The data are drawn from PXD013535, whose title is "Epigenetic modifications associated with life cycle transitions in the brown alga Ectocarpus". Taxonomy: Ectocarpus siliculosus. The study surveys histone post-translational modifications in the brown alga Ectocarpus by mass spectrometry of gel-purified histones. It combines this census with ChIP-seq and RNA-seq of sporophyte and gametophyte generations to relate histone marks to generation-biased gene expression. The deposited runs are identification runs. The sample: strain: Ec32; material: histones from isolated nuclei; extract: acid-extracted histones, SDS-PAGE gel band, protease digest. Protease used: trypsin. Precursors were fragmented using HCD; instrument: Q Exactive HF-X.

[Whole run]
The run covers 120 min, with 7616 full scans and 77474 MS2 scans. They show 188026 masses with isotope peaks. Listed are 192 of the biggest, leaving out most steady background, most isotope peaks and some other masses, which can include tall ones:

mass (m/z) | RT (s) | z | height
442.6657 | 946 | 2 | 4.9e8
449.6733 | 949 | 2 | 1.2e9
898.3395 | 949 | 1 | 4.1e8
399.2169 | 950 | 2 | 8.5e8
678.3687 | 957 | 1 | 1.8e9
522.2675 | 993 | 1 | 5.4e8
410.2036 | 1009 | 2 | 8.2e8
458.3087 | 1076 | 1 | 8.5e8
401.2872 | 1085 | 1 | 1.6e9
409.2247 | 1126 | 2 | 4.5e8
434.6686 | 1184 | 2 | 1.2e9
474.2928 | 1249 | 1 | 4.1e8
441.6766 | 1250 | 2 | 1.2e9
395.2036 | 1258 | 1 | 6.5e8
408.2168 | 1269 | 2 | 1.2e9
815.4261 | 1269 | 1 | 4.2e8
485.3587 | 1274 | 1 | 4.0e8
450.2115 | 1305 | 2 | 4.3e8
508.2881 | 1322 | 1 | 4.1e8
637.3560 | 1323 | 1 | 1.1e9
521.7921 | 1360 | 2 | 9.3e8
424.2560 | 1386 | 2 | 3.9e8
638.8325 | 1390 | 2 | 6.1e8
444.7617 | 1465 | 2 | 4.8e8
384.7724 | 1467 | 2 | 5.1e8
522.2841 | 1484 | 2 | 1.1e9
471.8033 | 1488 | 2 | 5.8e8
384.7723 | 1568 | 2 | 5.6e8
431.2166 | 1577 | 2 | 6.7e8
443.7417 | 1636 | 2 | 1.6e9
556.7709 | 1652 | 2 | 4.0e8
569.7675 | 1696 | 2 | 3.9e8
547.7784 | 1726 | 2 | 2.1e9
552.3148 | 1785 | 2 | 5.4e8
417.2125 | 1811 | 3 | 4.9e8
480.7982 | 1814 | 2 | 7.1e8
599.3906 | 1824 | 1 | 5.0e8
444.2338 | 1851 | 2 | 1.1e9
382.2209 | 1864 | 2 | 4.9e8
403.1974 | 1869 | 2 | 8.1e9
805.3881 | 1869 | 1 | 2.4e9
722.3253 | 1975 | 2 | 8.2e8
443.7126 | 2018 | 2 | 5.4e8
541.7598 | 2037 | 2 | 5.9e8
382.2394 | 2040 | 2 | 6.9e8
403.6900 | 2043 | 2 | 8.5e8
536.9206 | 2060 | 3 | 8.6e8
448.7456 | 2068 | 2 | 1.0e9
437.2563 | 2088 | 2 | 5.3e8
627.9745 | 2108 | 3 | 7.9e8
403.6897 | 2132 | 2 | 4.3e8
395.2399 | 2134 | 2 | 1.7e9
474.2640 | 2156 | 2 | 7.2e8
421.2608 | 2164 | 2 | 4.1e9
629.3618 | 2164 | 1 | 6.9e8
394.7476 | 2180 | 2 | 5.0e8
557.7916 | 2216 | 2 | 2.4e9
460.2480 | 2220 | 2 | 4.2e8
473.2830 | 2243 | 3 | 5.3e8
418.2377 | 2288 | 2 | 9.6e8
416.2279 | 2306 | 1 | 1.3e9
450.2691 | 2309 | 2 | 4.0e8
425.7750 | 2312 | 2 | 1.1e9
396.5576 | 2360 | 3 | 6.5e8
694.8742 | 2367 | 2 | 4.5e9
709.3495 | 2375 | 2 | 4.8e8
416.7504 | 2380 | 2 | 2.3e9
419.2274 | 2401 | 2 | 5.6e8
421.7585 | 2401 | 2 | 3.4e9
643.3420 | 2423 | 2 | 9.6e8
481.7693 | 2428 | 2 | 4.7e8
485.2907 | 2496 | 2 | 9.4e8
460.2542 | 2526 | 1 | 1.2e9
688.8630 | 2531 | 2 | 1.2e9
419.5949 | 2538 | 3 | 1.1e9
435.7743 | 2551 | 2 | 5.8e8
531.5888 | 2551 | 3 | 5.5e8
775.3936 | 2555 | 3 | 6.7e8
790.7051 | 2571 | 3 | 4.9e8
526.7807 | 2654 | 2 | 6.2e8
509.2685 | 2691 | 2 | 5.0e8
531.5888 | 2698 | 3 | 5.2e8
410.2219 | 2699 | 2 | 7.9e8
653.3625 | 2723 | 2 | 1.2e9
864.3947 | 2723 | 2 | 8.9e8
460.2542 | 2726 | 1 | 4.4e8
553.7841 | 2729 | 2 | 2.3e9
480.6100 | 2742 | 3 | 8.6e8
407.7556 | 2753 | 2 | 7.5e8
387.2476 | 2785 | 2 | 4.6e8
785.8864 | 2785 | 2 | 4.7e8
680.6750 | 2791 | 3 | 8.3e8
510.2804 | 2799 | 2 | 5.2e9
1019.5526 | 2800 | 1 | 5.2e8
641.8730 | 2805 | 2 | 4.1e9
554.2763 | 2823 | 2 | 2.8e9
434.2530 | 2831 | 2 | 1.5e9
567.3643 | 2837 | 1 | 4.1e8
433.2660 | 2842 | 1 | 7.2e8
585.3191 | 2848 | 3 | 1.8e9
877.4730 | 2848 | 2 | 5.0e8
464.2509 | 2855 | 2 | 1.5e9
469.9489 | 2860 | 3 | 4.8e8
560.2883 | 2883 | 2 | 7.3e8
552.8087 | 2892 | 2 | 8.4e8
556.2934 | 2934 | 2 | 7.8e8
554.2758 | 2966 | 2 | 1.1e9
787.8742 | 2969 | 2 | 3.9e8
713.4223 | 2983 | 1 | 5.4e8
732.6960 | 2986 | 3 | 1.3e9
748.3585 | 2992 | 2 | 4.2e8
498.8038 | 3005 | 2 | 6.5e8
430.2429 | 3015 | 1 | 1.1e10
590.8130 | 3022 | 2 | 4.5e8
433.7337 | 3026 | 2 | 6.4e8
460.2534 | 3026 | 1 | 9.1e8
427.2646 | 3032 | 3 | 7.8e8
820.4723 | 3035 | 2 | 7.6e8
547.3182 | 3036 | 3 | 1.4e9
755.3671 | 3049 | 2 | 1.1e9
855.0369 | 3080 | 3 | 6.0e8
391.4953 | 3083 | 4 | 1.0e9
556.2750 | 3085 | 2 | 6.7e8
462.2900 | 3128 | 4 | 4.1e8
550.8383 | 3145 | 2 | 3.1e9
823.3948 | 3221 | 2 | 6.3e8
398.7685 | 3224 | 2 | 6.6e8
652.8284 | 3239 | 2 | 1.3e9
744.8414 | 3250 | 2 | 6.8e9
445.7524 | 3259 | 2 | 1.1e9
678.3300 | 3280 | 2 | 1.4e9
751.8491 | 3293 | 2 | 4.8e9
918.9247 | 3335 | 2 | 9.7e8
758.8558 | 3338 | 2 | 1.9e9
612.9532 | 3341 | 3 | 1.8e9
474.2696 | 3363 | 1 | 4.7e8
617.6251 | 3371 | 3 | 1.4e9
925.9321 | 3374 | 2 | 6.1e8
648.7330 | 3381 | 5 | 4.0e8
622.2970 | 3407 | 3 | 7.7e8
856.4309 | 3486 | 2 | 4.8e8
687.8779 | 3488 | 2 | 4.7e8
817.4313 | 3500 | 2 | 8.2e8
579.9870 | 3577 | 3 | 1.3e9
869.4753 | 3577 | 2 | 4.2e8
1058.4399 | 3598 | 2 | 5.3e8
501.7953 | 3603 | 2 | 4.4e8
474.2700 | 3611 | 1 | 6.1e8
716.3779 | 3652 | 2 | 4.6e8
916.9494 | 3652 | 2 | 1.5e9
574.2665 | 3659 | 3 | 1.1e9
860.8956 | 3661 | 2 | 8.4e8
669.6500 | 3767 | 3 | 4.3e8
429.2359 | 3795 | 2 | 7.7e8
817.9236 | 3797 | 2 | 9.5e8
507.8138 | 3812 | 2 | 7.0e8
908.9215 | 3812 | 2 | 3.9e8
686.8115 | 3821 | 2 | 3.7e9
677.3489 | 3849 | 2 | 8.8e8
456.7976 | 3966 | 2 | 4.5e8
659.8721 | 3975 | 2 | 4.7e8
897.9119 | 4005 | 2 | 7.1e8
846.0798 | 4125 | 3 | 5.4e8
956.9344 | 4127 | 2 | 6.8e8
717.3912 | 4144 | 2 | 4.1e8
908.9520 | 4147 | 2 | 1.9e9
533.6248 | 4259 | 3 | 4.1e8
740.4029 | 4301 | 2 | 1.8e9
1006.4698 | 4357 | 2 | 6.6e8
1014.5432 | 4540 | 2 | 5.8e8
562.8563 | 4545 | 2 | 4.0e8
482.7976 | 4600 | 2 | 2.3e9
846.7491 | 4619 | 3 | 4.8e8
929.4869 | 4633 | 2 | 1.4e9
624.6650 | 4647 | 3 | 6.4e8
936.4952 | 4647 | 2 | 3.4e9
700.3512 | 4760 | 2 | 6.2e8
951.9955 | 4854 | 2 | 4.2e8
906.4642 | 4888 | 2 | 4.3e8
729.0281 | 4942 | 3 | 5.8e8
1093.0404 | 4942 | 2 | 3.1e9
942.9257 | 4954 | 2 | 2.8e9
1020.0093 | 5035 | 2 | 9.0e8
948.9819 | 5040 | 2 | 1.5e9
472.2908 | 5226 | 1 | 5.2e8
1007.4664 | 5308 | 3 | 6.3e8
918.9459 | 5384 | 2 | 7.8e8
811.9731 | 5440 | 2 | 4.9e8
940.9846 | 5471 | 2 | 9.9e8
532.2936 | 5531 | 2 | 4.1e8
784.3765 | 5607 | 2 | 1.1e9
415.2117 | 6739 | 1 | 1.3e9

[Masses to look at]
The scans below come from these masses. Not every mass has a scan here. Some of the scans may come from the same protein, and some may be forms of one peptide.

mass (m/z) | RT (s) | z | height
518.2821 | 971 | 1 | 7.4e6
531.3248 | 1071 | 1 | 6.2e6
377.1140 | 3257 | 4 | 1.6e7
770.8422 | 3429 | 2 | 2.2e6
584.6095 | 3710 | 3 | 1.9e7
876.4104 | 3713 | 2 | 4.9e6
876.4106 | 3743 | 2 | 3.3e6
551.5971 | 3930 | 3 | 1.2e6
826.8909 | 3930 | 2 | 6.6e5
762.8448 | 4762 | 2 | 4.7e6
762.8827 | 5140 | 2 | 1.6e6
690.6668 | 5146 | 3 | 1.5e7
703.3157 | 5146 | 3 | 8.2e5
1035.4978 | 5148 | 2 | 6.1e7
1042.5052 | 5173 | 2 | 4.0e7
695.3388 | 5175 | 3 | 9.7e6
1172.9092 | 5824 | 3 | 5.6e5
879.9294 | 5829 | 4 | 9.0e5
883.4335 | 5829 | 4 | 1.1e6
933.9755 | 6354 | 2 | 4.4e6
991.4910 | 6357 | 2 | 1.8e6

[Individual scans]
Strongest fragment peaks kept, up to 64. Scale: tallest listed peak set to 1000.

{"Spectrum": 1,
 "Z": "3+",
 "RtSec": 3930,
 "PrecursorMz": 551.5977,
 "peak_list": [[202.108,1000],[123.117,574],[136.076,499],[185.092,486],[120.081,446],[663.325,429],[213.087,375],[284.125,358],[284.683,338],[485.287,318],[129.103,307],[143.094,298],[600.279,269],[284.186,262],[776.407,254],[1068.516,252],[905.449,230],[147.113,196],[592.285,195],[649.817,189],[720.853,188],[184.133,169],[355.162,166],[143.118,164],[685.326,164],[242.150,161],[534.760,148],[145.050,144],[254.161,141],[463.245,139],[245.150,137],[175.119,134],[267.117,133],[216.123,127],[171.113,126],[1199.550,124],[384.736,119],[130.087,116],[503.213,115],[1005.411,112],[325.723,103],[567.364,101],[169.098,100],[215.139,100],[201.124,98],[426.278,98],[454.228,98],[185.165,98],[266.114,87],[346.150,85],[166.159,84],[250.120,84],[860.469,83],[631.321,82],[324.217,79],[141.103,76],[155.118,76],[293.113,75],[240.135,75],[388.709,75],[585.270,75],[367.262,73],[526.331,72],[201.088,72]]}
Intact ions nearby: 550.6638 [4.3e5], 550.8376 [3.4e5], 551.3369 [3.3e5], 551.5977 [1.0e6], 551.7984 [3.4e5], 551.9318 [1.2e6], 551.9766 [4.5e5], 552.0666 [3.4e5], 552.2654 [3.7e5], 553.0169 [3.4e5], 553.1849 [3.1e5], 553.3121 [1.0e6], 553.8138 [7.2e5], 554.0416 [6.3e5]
Peak annotations: 129.10 = y1-H2O, 130.09 = y1-NH3, 136.08 = Imm-Y, 141.10 = internal PA-CO, 143.12 = internal AV-CO, 147.11 = y1, 169.10 = internal PA, 171.11 = internal AV, 185.09 = a2, 201.09 = internal AE, 213.09 = b2, 240.14 = internal PAA, 242.15 = internal AAV, 266.11 = b3-H2O, 284.13 = b3, 293.11 = internal YE, 355.16 = b4, 388.71 = y6(2+), 454.23 = b5, 463.25 = y3, 534.76 = y8(2+), 585.27 = b6, 592.29 = y4, 600.28 = y9(2+), 649.82 = y10(2+), 663.33 = y5, 685.33 = y11(2+), 720.85 = y12(2+), 776.41 = y6, 905.45 = y7, 1068.52 = y8, 1199.55 = y9
Possible sequences:
* DPAAVMYELAEC[+57.0215]RK (almost certain, 99%)

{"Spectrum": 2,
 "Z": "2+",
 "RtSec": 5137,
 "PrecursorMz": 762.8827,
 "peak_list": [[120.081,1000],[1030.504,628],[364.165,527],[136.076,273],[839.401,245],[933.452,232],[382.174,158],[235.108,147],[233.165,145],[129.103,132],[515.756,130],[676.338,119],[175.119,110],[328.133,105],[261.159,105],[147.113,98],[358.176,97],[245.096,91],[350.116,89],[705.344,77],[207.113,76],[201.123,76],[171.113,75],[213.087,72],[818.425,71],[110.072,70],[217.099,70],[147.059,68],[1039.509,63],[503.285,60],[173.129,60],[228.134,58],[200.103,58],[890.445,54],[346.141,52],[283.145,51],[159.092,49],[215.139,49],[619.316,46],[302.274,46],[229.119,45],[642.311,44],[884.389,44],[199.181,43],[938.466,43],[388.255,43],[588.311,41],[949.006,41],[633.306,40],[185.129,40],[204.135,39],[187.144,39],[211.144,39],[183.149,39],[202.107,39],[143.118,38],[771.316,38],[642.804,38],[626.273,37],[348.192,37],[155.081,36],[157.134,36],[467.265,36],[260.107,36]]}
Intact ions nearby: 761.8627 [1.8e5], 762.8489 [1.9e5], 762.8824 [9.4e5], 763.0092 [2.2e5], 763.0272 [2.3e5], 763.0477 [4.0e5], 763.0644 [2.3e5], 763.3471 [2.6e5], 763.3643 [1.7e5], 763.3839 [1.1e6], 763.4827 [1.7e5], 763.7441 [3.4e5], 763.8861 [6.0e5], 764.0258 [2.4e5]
Peak annotations: 120.08 = Imm-F, 129.10 = y1-H2O, 147.11 = y1, 173.13 = internal LS-CO, 183.15 = internal LP-CO, 201.12 = internal LS, 207.11 = a2, 211.14 = internal LP, 213.09 = internal PD, 217.10 = b2-H2O, 229.12 = internal DL, 233.17 = internal FL-CO, 235.11 = b2, 261.16 = internal FL, 348.19 = internal SFL, 364.17 = b3-H2O, 382.17 = b3, 388.26 = y3, 503.29 = y4, 515.76 = y9(2+), 705.34 = y6, 818.43 = y7, 933.45 = y8, 1030.50 = y9
Possible sequences:
* FSFLPDLSDDQIK (almost certain, 99%)

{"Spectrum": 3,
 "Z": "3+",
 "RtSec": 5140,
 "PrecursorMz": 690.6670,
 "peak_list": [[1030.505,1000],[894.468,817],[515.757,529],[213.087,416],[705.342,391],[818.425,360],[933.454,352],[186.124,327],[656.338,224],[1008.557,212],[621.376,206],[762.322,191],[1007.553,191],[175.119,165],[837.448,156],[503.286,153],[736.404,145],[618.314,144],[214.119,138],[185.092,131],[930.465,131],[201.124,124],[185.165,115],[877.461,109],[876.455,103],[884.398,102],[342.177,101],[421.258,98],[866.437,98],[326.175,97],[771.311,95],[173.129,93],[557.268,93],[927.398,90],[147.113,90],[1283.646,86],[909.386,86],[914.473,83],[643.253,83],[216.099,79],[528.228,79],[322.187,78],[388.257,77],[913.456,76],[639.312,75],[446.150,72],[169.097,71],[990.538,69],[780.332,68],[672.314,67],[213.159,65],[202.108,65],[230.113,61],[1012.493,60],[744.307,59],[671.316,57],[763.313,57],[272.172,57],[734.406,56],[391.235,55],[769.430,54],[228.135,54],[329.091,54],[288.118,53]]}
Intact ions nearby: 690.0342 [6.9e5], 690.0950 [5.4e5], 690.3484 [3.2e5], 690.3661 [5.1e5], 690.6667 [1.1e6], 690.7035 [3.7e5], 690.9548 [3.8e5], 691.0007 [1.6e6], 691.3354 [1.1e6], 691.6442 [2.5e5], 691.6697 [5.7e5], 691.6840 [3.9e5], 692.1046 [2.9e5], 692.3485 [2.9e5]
Relative to scan 2, the neutral mass is about 545.23 Da heavier. The peaks in common include that scan's y1, y3, y4, y6, y7, y8, y9 and y9(2+). Shifted by that mass: scan 2's b2 to 780.33 (b7 here), b3 to 927.40 (b8 here).
Peak annotations: 147.11 = y1, 173.13 = a2, 185.09 = internal PD-CO, 201.12 = b2, 213.09 = internal PD, 230.11 = internal TQ, 388.26 = y3, 446.15 = internal SDDQ, 503.29 = y4, 515.76 = y9(2+), 528.23 = b5-H2O, 618.31 = y5, 705.34 = y6, 762.32 = b7-H2O, 763.31 = b7-NH3, 780.33 = b7, 818.43 = y7, 909.39 = b8-H2O, 927.40 = b8, 933.45 = y8, 1012.49 = y9-H2O, 1030.51 = y9
Possible sequences:
* VTQGC[+57.0215]FSFLPDLSDDQIK (almost certain, 99%)

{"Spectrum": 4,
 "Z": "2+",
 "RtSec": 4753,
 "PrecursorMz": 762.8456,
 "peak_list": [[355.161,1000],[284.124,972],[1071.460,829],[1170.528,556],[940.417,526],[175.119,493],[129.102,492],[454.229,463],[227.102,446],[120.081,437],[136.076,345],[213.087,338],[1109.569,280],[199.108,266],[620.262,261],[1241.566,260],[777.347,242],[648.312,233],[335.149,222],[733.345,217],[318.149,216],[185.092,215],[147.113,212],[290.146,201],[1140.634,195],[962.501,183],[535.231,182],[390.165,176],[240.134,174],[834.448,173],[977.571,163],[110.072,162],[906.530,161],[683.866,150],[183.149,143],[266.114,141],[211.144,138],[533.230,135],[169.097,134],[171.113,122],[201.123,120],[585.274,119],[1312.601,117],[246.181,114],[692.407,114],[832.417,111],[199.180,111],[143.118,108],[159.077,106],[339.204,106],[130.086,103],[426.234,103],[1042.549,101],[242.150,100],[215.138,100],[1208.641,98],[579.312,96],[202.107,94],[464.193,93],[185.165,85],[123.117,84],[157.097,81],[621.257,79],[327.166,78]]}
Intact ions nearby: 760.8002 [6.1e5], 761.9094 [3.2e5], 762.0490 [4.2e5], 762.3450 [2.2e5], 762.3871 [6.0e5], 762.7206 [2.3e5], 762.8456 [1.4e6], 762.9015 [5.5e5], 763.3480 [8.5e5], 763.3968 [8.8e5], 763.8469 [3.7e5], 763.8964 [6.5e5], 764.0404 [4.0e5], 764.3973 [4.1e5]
Relative to scan 1, the neutral mass is about 128.09 Da lighter. The peaks in common include that scan's b2, b3, b4, b5 and b6. Shifted by that mass: that scan's y3 to 335.15 (y2 here), y4 to 464.19 (y3 here), y5 to 535.23 (y4 here), y6 to 648.31 (y5 here), y8 to 940.42 (y7 here).
Peak annotations: 136.08 = Imm-Y, 169.10 = internal PA, 175.12 = y1, 185.09 = a2, 213.09 = b2, 240.13 = internal PAA, 242.15 = internal AAV, 266.11 = b3-H2O, 284.12 = b3, 327.17 = a4, 335.15 = y2, 339.20 = internal PAAV, 355.16 = b4, 426.23 = a5, 454.23 = b5, 464.19 = y3, 535.23 = y4, 585.27 = b6, 648.31 = y5, 940.42 = y7, 1071.46 = y8, 1170.53 = y9, 1241.57 = y10, 1312.60 = y11
Possible sequences:
* DPAAVMYELAEC[+57.0215]R (almost certain, 99%)
Probable second peptide in the scan: IGM[+15.9949]VFQGFNLLDR/2 at m/z 763.40, with 171.11 = b2, 290.15 = y2, 318.15 = b3, 834.45 = y7, 962.50 = y8, 1109.57 = y9, 1208.64 = y10

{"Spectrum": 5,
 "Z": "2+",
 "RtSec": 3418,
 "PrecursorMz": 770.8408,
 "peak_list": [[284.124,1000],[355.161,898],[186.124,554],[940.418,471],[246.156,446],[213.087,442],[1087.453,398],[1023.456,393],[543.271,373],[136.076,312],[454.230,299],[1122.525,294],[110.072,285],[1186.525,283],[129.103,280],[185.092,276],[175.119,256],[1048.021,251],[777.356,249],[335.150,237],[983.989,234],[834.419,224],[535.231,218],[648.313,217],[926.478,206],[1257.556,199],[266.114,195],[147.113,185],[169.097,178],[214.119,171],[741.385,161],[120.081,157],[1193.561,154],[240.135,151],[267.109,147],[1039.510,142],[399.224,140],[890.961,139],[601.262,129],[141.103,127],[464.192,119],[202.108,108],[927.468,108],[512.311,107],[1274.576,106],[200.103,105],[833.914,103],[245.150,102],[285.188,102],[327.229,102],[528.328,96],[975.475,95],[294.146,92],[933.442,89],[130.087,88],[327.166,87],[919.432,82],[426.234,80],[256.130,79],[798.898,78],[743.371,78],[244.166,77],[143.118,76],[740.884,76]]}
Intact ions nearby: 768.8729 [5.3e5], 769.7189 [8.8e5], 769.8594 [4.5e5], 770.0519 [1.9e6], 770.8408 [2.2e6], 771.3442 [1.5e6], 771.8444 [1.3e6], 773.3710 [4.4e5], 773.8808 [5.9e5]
Against scan 4, this peptide measures about 15.99 Da heavier. Shared peaks include that scan's b4, b5, y1, y2, y3, y4, y5 and y7. Shifted by that mass: that scan's b6 to 601.26, y8 to 1087.45, y9 to 1186.53, y10 to 1257.56.
Peak annotations: 136.08 = Imm-Y, 141.10 = internal PA-CO, 169.10 = internal PA, 175.12 = y1, 185.09 = a2, 213.09 = b2, 240.14 = internal PAA, 256.13 = a3, 266.11 = b3-H2O, 284.12 = b3, 327.17 = a4, 335.15 = y2, 355.16 = b4, 426.23 = a5, 454.23 = b5, 464.19 = y3, 535.23 = y4, 601.26 = b6, 648.31 = y5, 777.36 = y6, 940.42 = y7, 1023.46 = y8-CH4SO, 1087.45 = y8, 1122.53 = y9-CH4SO, 1186.53 = y9, 1193.56 = y10-CH4SO, 1257.56 = y10
Possible sequences:
* DPAAVM[+15.9949]YELAEC[+57.0215]R (almost certain, 99%)

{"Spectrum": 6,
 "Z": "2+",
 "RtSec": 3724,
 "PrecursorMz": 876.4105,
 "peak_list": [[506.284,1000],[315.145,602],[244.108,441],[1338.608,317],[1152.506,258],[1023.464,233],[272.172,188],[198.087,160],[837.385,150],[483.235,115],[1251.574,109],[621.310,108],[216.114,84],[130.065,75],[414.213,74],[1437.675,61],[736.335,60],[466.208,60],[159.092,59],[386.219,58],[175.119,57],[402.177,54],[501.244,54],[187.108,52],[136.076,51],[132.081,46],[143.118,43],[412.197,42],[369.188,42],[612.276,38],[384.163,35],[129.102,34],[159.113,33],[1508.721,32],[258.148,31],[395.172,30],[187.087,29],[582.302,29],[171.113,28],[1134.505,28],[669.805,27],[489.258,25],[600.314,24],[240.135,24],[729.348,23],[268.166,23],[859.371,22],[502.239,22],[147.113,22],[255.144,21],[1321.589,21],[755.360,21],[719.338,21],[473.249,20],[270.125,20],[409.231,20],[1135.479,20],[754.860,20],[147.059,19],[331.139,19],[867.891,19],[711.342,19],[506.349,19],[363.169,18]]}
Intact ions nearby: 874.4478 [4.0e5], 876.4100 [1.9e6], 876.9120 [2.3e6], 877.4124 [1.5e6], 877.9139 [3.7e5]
Peak annotations: 143.12 = internal AV-CO, 159.09 = Imm-W, 159.11 = internal VS-CO, 171.11 = internal AV, 175.12 = y1, 187.11 = internal VS, 216.11 = a2, 244.11 = b2, 255.14 = y2-NH3, 272.17 = y2, 315.15 = b3, 386.22 = a4, 409.23 = y3, 414.21 = b4, 473.25 = a5, 483.24 = b5-H2O, 489.26 = y4-NH3, 501.24 = b5, 506.28 = y4, 582.30 = b6-H2O, 600.31 = b6, 621.31 = y5, 669.81 = y11(2+), 711.34 = b7-H2O, 719.34 = y12(2+), 736.34 = y6, 754.86 = y13(2+), 755.36 = y13(2+)+i, 837.39 = y7, 867.89 = parent-NH3(2+), 1023.46 = y8, 1134.51 = y9-H2O, 1135.48 = y9-NH3, 1152.51 = y9, 1251.57 = y10, 1321.59 = y11-NH3, 1338.61 = y11, 1437.68 = y12, 1508.72 = y13
Possible sequences:
* GWAVSVEWTDDPHPR (almost certain, 99%)

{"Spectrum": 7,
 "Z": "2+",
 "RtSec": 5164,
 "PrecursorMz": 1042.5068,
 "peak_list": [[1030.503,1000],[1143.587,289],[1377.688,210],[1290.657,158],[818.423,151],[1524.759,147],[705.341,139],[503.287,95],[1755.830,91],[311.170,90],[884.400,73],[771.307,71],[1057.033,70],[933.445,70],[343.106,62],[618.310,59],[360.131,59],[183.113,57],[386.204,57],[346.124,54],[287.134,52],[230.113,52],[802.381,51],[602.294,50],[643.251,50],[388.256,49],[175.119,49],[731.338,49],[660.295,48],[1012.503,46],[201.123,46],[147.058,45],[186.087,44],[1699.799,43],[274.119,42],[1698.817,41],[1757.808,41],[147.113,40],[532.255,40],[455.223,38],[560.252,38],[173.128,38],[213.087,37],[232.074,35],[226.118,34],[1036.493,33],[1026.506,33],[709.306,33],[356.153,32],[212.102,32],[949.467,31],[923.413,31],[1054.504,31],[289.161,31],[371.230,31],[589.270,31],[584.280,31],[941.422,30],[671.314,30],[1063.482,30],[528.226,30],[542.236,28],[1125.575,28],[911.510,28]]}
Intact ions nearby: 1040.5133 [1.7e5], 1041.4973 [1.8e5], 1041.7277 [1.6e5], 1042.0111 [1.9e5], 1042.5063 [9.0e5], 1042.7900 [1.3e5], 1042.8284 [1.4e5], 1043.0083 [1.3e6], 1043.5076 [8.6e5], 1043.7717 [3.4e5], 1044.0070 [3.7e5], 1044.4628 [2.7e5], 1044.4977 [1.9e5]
Compared with scan 3, this peptide measures about 14.02 Da heavier. Shared peaks include that scan's y1, y3, y4, y5, y6, y7, y8 and y9. Shifted by that mass: that scan's b8 to 941.42.
Peak annotations: 147.11 = y1, 173.13 = a2, 183.11 = b2-H2O, 186.09 = internal QG, 201.12 = b2, 212.10 = internal TQ-H2O, 213.09 = internal PD, 230.11 = internal TQ, 232.07 = internal GC[+71.0371], 287.13 = internal TQG, 311.17 = b3-H2O, 360.13 = internal QGC[+71.0371], 371.23 = y3-NH3, 386.20 = b4, 388.26 = y3, 503.29 = y4, 532.26 = a5, 542.24 = b5-H2O, 560.25 = b5, 618.31 = y5, 705.34 = y6, 818.42 = y7, 923.41 = b8-H2O, 933.45 = y8, 941.42 = b8, 1012.50 = y9-H2O, 1026.51 = a9, 1030.50 = y9, 1036.49 = b9-H2O, 1054.50 = b9, 1125.58 = y10-H2O, 1143.59 = y10, 1290.66 = y11, 1377.69 = y12, 1524.76 = y13, 1698.82 = y14, 1755.83 = y15
Possible sequences:
* VTQGC[+71.0371]FSFLPDLSDDQIK (highly likely, 90%)

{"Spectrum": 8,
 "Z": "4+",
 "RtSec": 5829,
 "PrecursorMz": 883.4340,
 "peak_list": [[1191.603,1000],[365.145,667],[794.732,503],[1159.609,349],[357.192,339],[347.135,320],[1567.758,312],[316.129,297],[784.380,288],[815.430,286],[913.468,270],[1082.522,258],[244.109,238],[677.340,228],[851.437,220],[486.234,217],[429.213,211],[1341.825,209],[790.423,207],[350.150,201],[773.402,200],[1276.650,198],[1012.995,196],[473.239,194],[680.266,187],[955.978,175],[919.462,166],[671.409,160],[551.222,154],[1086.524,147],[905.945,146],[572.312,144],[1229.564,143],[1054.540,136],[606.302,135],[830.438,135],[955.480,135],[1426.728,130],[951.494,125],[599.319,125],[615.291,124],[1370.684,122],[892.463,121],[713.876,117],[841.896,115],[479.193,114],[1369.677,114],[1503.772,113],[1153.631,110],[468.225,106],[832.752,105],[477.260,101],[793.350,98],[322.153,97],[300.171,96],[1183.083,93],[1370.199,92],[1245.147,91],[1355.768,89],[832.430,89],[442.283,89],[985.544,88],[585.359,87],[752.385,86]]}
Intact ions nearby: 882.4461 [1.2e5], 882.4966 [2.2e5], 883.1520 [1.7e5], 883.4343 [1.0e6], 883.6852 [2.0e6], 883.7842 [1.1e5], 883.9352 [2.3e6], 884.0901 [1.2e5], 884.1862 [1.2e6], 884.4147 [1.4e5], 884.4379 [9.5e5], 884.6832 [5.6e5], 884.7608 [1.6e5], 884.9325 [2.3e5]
Peak annotations: 244.11 = internal WG, 300.17 = internal LW, 316.13 = internal WE, 322.15 = internal YW-CO, 347.14 = b3-H2O, 350.15 = internal YW, 357.19 = internal LWG, 365.15 = b3, 429.21 = internal WEL, 473.24 = internal PLFD, 477.26 = y3, 479.19 = internal YWE, 486.23 = internal ELWG, 551.22 = b4, 572.31 = internal PLFDV, 606.30 = y4, 615.29 = y9(2+), 677.34 = y5, 680.27 = b5, 752.39 = y13-CH4SO(2+), 773.40 = y6-NH3, 784.38 = y13(2+), 790.42 = y6, 793.35 = b6, 794.73 = y20(3+), 832.43 = y21(3+), 841.90 = y14(2+), 851.44 = y22(3+), 905.95 = y15(2+), 913.47 = y23(3+), 919.46 = y7, 955.48 = y16(2+), 955.98 = y16(2+)+i, 1013.00 = y17(2+), 1082.52 = y8, 1086.52 = y18(2+), 1183.08 = y20-NH3(2+), 1191.60 = y20(2+), 1229.56 = y9, 1276.65 = y22(2+), 1369.68 = y23(2+), 1567.76 = y13
Possible sequences:
* NSYWELWGLPLFDVKDPAAVM[+15.9949]YELAEC[+57.0215]R[+14.0157]K (more likely than not, 75%)
* NSYWELWGLPLFDVKDPAAVM[+15.9949]YELAEC[+57.0215]RK[+14.0157] (less likely, 10%)
* none of these (less likely, 15%)
The fragments leave the site open.

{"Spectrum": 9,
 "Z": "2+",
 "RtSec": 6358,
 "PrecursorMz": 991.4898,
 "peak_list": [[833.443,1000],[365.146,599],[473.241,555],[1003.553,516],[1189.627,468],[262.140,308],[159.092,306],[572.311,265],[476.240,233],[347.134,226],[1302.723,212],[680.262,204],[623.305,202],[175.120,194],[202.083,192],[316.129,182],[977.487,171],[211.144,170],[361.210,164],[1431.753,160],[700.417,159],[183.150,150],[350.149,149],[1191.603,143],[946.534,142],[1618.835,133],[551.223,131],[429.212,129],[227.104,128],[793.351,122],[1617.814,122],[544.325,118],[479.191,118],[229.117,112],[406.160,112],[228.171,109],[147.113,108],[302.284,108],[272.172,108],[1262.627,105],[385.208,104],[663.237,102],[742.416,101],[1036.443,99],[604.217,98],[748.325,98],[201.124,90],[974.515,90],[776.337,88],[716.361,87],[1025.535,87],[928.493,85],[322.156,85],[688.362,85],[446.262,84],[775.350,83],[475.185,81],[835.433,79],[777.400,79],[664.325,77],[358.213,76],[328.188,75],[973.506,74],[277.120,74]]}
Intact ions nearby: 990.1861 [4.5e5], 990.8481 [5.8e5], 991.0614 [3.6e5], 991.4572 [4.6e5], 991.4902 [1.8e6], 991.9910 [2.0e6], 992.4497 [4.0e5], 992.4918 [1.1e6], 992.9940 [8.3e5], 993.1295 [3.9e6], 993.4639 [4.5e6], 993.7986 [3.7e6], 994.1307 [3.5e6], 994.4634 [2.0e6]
Peak annotations: 159.09 = Imm-W, 183.15 = internal LP-CO, 202.08 = b2, 211.14 = internal LP, 228.17 = internal VK, 262.14 = y2, 316.13 = internal WE, 322.16 = internal YW-CO, 347.13 = b3-H2O, 350.15 = internal YW, 358.21 = internal PLF, 361.21 = y3, 365.15 = b3, 429.21 = internal WEL, 473.24 = internal PLFD, 476.24 = y4, 479.19 = internal YWE, 551.22 = b4, 572.31 = internal PLFDV, 623.31 = y5, 663.24 = b5-NH3, 680.26 = b5, 775.35 = b6-H2O, 776.34 = b6-NH3, 793.35 = b6, 833.44 = y7, 946.53 = y8, 1003.55 = y9, 1036.44 = b8, 1189.63 = y10, 1302.72 = y11, 1431.75 = y12, 1617.81 = y13
Possible sequences:
* NSYWELWGLPLFDVKD (almost certain, 99%)

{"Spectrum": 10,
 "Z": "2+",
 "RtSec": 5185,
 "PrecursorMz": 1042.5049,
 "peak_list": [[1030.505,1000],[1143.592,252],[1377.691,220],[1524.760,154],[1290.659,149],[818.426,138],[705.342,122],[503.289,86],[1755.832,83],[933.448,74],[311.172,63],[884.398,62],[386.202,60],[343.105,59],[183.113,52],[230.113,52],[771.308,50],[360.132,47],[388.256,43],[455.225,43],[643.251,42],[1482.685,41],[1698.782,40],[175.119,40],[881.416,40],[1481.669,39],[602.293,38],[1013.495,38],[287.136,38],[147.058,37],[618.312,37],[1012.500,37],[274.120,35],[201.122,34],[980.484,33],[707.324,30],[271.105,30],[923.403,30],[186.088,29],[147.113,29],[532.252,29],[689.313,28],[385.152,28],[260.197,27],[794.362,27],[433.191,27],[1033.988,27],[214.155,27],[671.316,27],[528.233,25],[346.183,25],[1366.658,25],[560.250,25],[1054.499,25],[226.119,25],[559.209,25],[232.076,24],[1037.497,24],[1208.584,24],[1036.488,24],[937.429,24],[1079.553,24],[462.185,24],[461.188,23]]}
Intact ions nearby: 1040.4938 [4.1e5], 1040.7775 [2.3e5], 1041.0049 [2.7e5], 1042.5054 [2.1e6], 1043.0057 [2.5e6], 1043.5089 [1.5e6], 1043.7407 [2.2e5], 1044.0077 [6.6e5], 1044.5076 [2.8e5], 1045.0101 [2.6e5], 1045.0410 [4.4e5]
The same precursor as scan 7 and at about the same time. The peaks in common include that scan's y7, y8, y9, y10, y11, y12, y13 and y15.
Peak annotations: 147.11 = y1, 183.11 = b2-H2O, 186.09 = internal QG, 201.12 = b2, 230.11 = internal TQ, 232.08 = internal GC[+71.0371], 260.20 = y2, 287.14 = internal TQG, 311.17 = b3-H2O, 360.13 = internal QGC[+71.0371], 386.20 = b4, 388.26 = y3, 503.29 = y4, 528.23 = internal PDLSD, 532.25 = a5, 560.25 = b5, 618.31 = y5, 689.31 = b6-H2O, 705.34 = y6, 707.32 = b6, 818.43 = y7, 923.40 = b8-H2O, 933.45 = y8, 1012.50 = y9-H2O, 1013.50 = y9-H2O+i, 1030.51 = y9, 1033.99 = parent-NH3(2+), 1036.49 = b9-H2O, 1037.50 = b9-H2O+i, 1054.50 = b9, 1143.59 = y10, 1290.66 = y11, 1377.69 = y12, 1524.76 = y13, 1755.83 = y15
Possible sequences:
* VTQGC[+71.0371]FSFLPDLSDDQIK (highly likely, 90%)

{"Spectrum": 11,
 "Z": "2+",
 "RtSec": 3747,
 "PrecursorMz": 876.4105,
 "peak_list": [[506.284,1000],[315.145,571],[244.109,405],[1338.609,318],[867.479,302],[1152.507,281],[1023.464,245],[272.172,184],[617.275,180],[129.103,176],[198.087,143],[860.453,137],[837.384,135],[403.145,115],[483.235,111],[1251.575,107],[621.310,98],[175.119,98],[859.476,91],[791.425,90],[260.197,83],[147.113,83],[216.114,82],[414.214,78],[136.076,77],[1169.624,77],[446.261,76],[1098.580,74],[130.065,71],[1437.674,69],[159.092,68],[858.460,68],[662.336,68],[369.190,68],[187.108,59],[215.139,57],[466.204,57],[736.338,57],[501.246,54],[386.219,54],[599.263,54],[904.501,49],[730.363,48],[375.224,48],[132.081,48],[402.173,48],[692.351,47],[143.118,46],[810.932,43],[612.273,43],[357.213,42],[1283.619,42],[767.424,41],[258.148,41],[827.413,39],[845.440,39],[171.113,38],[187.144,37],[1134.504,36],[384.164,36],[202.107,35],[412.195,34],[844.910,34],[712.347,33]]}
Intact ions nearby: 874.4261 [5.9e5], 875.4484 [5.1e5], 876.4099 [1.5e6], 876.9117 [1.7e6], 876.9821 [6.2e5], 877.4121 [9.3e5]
The same precursor as scan 6 and at about the same time. The peaks in common include scan 6's y5, y6, y7, y8, y9, y10, y11 and y12.
Peak annotations: 143.12 = internal AV-CO, 159.09 = Imm-W, 171.11 = internal AV, 175.12 = y1, 187.11 = internal VS, 216.11 = a2, 244.11 = b2, 272.17 = y2, 315.15 = b3, 357.21 = internal AVSV, 386.22 = a4, 414.21 = b4, 483.24 = b5-H2O, 501.25 = b5, 506.28 = y4, 621.31 = y5, 736.34 = y6, 837.38 = y7, 1023.46 = y8, 1134.50 = y9-H2O, 1152.51 = y9, 1251.58 = y10, 1338.61 = y11, 1437.67 = y12
Possible sequences:
* GWAVSVEWTDDPHPR (almost certain, 99%)

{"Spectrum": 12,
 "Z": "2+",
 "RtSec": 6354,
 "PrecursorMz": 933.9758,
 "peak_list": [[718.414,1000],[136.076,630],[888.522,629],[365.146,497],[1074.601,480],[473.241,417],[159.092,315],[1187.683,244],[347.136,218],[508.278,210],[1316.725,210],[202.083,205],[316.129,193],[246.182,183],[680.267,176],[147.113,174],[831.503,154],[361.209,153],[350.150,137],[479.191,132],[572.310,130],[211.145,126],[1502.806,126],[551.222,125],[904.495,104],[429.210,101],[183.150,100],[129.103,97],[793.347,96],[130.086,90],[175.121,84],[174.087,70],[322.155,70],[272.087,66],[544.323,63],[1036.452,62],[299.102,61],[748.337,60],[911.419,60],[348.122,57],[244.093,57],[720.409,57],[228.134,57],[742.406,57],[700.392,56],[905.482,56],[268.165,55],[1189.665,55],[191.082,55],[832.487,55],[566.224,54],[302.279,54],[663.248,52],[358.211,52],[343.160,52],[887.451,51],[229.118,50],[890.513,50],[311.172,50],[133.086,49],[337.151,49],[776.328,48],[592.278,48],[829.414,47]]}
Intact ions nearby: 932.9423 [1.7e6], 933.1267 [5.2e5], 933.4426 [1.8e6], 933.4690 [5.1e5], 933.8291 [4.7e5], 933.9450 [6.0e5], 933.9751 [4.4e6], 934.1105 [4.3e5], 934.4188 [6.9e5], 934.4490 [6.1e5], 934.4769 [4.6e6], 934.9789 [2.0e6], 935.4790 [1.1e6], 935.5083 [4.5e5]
Against scan 9, the neutral mass is about 115.03 Da lighter. Shared peaks include scan 9's b2, b3, b4, b5, b6 and b8. Shifted by that mass: scan 9's y2 to 147.11 (y1 here), y3 to 246.18 (y2 here), y4 to 361.21 (y3 here), y5 to 508.28 (y4 here), y7 to 718.41 (y6 here).
Peak annotations: 129.10 = y1-H2O, 130.09 = y1-NH3, 136.08 = Imm-Y, 147.11 = y1, 159.09 = Imm-W, 174.09 = a2, 183.15 = internal LP-CO, 202.08 = b2, 211.15 = internal LP, 246.18 = y2, 268.17 = internal GLP, 316.13 = internal WE, 322.16 = internal YW-CO, 337.15 = a3, 347.14 = b3-H2O, 348.12 = b3-NH3, 350.15 = internal YW, 358.21 = internal PLF, 361.21 = y3, 365.15 = b3, 429.21 = internal WEL, 473.24 = internal PLFD, 479.19 = internal YWE, 508.28 = y4, 551.22 = b4, 566.22 = internal SYWE, 572.31 = internal PLFDV, 592.28 = internal YWEL, 663.25 = b5-NH3, 680.27 = b5, 718.41 = y6, 776.33 = b6-NH3, 793.35 = b6, 831.50 = y7, 888.52 = y8, 1036.45 = b8, 1074.60 = y9, 1187.68 = y10, 1316.73 = y11, 1502.81 = y12
Possible sequences:
* NSYWELWGLPLFDVK (almost certain, 99%)

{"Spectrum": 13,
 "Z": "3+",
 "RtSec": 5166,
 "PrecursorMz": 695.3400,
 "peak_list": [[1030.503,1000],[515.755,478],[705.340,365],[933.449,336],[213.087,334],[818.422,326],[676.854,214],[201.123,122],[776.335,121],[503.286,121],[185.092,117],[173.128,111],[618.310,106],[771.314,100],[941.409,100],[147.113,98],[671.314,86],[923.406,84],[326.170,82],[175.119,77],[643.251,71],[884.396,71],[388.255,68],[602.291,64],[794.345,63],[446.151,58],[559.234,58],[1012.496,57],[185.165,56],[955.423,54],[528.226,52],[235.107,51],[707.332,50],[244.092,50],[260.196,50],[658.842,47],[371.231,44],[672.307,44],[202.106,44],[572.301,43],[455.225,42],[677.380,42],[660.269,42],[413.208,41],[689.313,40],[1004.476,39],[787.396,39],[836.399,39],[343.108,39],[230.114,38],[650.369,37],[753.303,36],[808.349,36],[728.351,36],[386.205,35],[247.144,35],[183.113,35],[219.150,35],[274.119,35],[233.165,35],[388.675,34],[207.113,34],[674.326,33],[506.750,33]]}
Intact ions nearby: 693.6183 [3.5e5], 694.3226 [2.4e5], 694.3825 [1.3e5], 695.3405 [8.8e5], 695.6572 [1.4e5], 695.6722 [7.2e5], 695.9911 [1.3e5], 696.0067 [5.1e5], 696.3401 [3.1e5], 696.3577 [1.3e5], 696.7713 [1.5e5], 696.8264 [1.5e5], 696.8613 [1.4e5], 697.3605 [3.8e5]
The same neutral mass as scan 7, at another charge and at about the same time. Shared peaks include that scan's y1, y3, y4, y5, y6, y7, y8 and y9.
Peak annotations: 147.11 = y1, 173.13 = a2, 183.11 = b2-H2O, 185.09 = internal PD-CO, 201.12 = b2, 207.11 = internal FS-CO, 213.09 = internal PD, 230.11 = internal TQ, 235.11 = internal FS, 244.09 = internal DQ, 260.20 = y2, 326.17 = internal LPD, 371.23 = y3-NH3, 386.21 = b4, 388.26 = y3, 446.15 = internal SDDQ, 503.29 = y4, 506.75 = y9-H2O(2+), 515.76 = y9(2+), 528.23 = internal PDLSD, 572.30 = y10(2+), 618.31 = y5, 643.25 = internal PDLSDD, 689.31 = b6-H2O, 705.34 = y6, 776.34 = b7-H2O, 794.35 = b7, 818.42 = y7, 923.41 = b8-H2O, 933.45 = y8, 941.41 = b8, 1012.50 = y9-H2O, 1030.50 = y9
Possible sequences:
* VTQGC[+71.0371]FSFLPDLSDDQIK (more likely than not, 70%)
* none of these (less likely, 30%)

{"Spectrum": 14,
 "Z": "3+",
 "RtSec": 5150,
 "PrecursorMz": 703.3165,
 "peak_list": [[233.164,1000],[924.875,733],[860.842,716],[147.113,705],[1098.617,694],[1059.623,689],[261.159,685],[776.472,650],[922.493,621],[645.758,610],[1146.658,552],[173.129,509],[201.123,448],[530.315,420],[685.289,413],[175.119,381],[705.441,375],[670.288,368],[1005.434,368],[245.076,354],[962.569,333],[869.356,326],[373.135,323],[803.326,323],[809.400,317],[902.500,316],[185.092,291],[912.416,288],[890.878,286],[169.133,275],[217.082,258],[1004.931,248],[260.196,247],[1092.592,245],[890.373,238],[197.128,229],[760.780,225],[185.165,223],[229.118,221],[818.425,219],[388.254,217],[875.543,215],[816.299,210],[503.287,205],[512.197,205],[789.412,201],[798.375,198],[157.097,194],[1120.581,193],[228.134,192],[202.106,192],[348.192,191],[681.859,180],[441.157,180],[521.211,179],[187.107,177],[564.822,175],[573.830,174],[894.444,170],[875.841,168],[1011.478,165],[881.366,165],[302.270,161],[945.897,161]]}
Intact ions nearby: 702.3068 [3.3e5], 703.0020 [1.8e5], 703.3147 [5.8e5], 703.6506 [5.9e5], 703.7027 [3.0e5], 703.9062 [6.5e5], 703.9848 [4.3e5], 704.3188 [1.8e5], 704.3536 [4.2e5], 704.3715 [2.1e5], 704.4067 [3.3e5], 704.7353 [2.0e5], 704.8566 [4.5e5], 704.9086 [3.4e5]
Peak annotations: 147.11 = y1, 173.13 = a2, 201.12 = b2, 260.20 = y2, 388.25 = y3, 503.29 = y4, 670.29 = y17(3+), 818.43 = y7, 881.37 = y15-H2O(2+), 890.37 = y15(2+), 890.88 = y15(2+)+i, 945.90 = y16-NH3(2+), 1004.93 = y17(2+), 1005.43 = y17(2+)+i
Possible sequences:
* VTQGC[+57.0215]FSFLPDLSDDQIK and a calcium ion in place of two protons (+37.947 Da), position not fixed by the fragments (about even, 40%)
* none of these (about even, 60%)

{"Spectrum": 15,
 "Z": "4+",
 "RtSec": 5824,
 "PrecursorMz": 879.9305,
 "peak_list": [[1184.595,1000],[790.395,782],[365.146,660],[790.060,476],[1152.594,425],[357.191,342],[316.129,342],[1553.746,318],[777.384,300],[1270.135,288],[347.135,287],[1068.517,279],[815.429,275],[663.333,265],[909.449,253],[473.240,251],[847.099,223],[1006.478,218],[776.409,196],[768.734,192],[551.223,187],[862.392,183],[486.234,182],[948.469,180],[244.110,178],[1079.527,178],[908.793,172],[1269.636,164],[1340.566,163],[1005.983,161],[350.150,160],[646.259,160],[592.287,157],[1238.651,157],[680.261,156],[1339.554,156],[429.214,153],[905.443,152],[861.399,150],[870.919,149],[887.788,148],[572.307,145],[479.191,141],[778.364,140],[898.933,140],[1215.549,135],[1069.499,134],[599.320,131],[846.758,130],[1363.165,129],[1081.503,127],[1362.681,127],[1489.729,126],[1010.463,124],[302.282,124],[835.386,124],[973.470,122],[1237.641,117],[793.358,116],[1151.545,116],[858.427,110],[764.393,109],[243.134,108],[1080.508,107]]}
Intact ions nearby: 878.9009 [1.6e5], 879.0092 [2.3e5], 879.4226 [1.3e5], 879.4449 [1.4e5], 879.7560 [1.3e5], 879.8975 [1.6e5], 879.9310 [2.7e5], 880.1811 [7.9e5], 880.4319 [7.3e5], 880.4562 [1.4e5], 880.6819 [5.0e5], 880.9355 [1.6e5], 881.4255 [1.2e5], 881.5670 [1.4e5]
Relative to scan 9, the neutral mass is about 1534.73 Da heavier. Recurring here: scan 9's b3, b4, b5 and b6.
Peak annotations: 243.13 = internal EL, 244.11 = internal WG, 316.13 = internal WE, 347.14 = b3-H2O, 350.15 = internal YW, 357.19 = internal LWG, 365.15 = b3, 429.21 = internal WEL, 473.24 = internal PLFD, 479.19 = internal YWE, 486.23 = y12(3+), 551.22 = b4, 572.31 = internal PLFDV, 592.29 = y4, 663.33 = y5, 680.26 = b5, 776.41 = y6, 777.38 = y13(2+), 790.06 = y20(3+), 790.40 = y20(3+)+i, 793.36 = b6, 846.76 = y22(3+), 847.10 = y22(3+)+i, 898.93 = y15(2+), 905.44 = y7, 908.79 = y23(3+), 948.47 = y16(2+), 973.47 = b16-H2O(2+), 1005.98 = y17(2+), 1006.48 = y17(2+)+i, 1068.52 = y8, 1079.53 = y18(2+), 1151.55 = y9-CH4SO, 1152.59 = y20-CH4SO(2+), 1184.60 = y20(2+), 1215.55 = y9, 1237.64 = y22-CH4SO(2+), 1269.64 = y22(2+), 1270.14 = y22(2+)+i, 1362.68 = y23(2+), 1489.73 = b12-NH3, 1553.75 = y13
Possible sequences:
* NSYWELWGLPLFDVKDPAAVM[+15.9949]YELAEC[+57.0215]RK (almost certain, 99%)

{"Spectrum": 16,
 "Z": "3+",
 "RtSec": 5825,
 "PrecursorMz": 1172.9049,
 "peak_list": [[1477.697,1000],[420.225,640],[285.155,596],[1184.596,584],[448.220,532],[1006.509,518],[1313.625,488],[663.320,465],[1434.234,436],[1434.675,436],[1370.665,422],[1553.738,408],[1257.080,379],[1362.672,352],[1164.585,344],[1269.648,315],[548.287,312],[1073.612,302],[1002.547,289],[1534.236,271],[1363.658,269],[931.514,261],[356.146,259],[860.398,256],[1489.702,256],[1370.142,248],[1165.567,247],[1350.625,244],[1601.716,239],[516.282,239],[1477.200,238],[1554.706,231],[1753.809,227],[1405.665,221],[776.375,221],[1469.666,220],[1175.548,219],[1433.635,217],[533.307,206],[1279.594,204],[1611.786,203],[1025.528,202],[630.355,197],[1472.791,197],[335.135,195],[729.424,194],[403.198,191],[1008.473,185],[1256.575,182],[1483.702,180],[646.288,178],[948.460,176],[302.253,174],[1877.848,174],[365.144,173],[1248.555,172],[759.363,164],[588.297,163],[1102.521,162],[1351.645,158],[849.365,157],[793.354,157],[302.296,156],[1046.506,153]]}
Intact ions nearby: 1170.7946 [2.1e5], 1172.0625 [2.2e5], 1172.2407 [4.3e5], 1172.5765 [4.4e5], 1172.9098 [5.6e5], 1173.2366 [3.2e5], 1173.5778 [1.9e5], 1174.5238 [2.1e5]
Same neutral mass as scan 15, at another charge and at about the same time. Shared peaks include that scan's b3, b6, y5, y13, y16(2+), y20(2+), y22(2+) and y23(2+).
Peak annotations: 365.14 = b3, 646.29 = y5-NH3, 663.32 = y5, 793.35 = b6, 948.46 = y16(2+), 1184.60 = y20(2+), 1269.65 = y22(2+), 1362.67 = y23(2+), 1489.70 = b12-NH3, 1553.74 = y13
Possible sequences:
* NSYWELWGLPLFDVKDPAAVM[+15.9949]YELAEC[+57.0215]RK (highly likely, 90%)

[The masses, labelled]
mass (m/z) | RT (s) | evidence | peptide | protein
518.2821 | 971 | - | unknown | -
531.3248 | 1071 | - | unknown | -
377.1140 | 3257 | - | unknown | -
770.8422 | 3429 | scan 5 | DPAAVM[+15.9949]YELAEC[+57.0215]R | rbcS
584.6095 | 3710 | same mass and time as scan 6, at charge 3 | GWAVSVEWTDDPHPR | rbcS
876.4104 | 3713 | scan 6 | GWAVSVEWTDDPHPR | rbcS
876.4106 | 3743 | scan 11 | GWAVSVEWTDDPHPR | rbcS
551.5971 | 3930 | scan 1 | DPAAVMYELAEC[+57.0215]RK | rbcS
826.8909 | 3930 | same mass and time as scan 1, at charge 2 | DPAAVMYELAEC[+57.0215]RK | rbcS
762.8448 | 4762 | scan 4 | DPAAVMYELAEC[+57.0215]R | rbcS
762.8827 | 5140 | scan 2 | FSFLPDLSDDQIK | rbcS
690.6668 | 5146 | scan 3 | VTQGC[+57.0215]FSFLPDLSDDQIK | rbcS
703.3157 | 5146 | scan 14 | VTQGC[+57.0215]FSFLPDLSDDQIK plus a calcium ion in place of two protons (+37.947 Da), site not determined (only a guess) | rbcS, if the peptide is right
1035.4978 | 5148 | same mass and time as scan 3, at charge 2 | VTQGC[+57.0215]FSFLPDLSDDQIK | rbcS
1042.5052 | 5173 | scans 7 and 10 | VTQGC[+71.0371]FSFLPDLSDDQIK | rbcS
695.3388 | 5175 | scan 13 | VTQGC[+71.0371]FSFLPDLSDDQIK (uncertain) | rbcS, if the peptide is right
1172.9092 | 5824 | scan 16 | NSYWELWGLPLFDVKDPAAVM[+15.9949]YELAEC[+57.0215]RK | rbcS
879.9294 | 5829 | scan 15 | NSYWELWGLPLFDVKDPAAVM[+15.9949]YELAEC[+57.0215]RK | rbcS
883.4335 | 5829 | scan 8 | NSYWELWGLPLFDVKDPAAVM[+15.9949]YELAEC[+57.0215]R[+14.0157]K (site uncertain) | rbcS
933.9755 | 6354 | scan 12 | NSYWELWGLPLFDVK | rbcS
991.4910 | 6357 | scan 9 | NSYWELWGLPLFDVKD | rbcS

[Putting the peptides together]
- Scans 1, 2, 3, 4, 5, 6, 7, 8, 9, 10, 11, 12, 15 and 16: 8 peptides of Ribulose bisphosphate carboxylase small subunit (rbcS, P24395). These scans cover residues 3-20 and 30-73 of its 139 residues. Scans 13 and 14 may belong here too.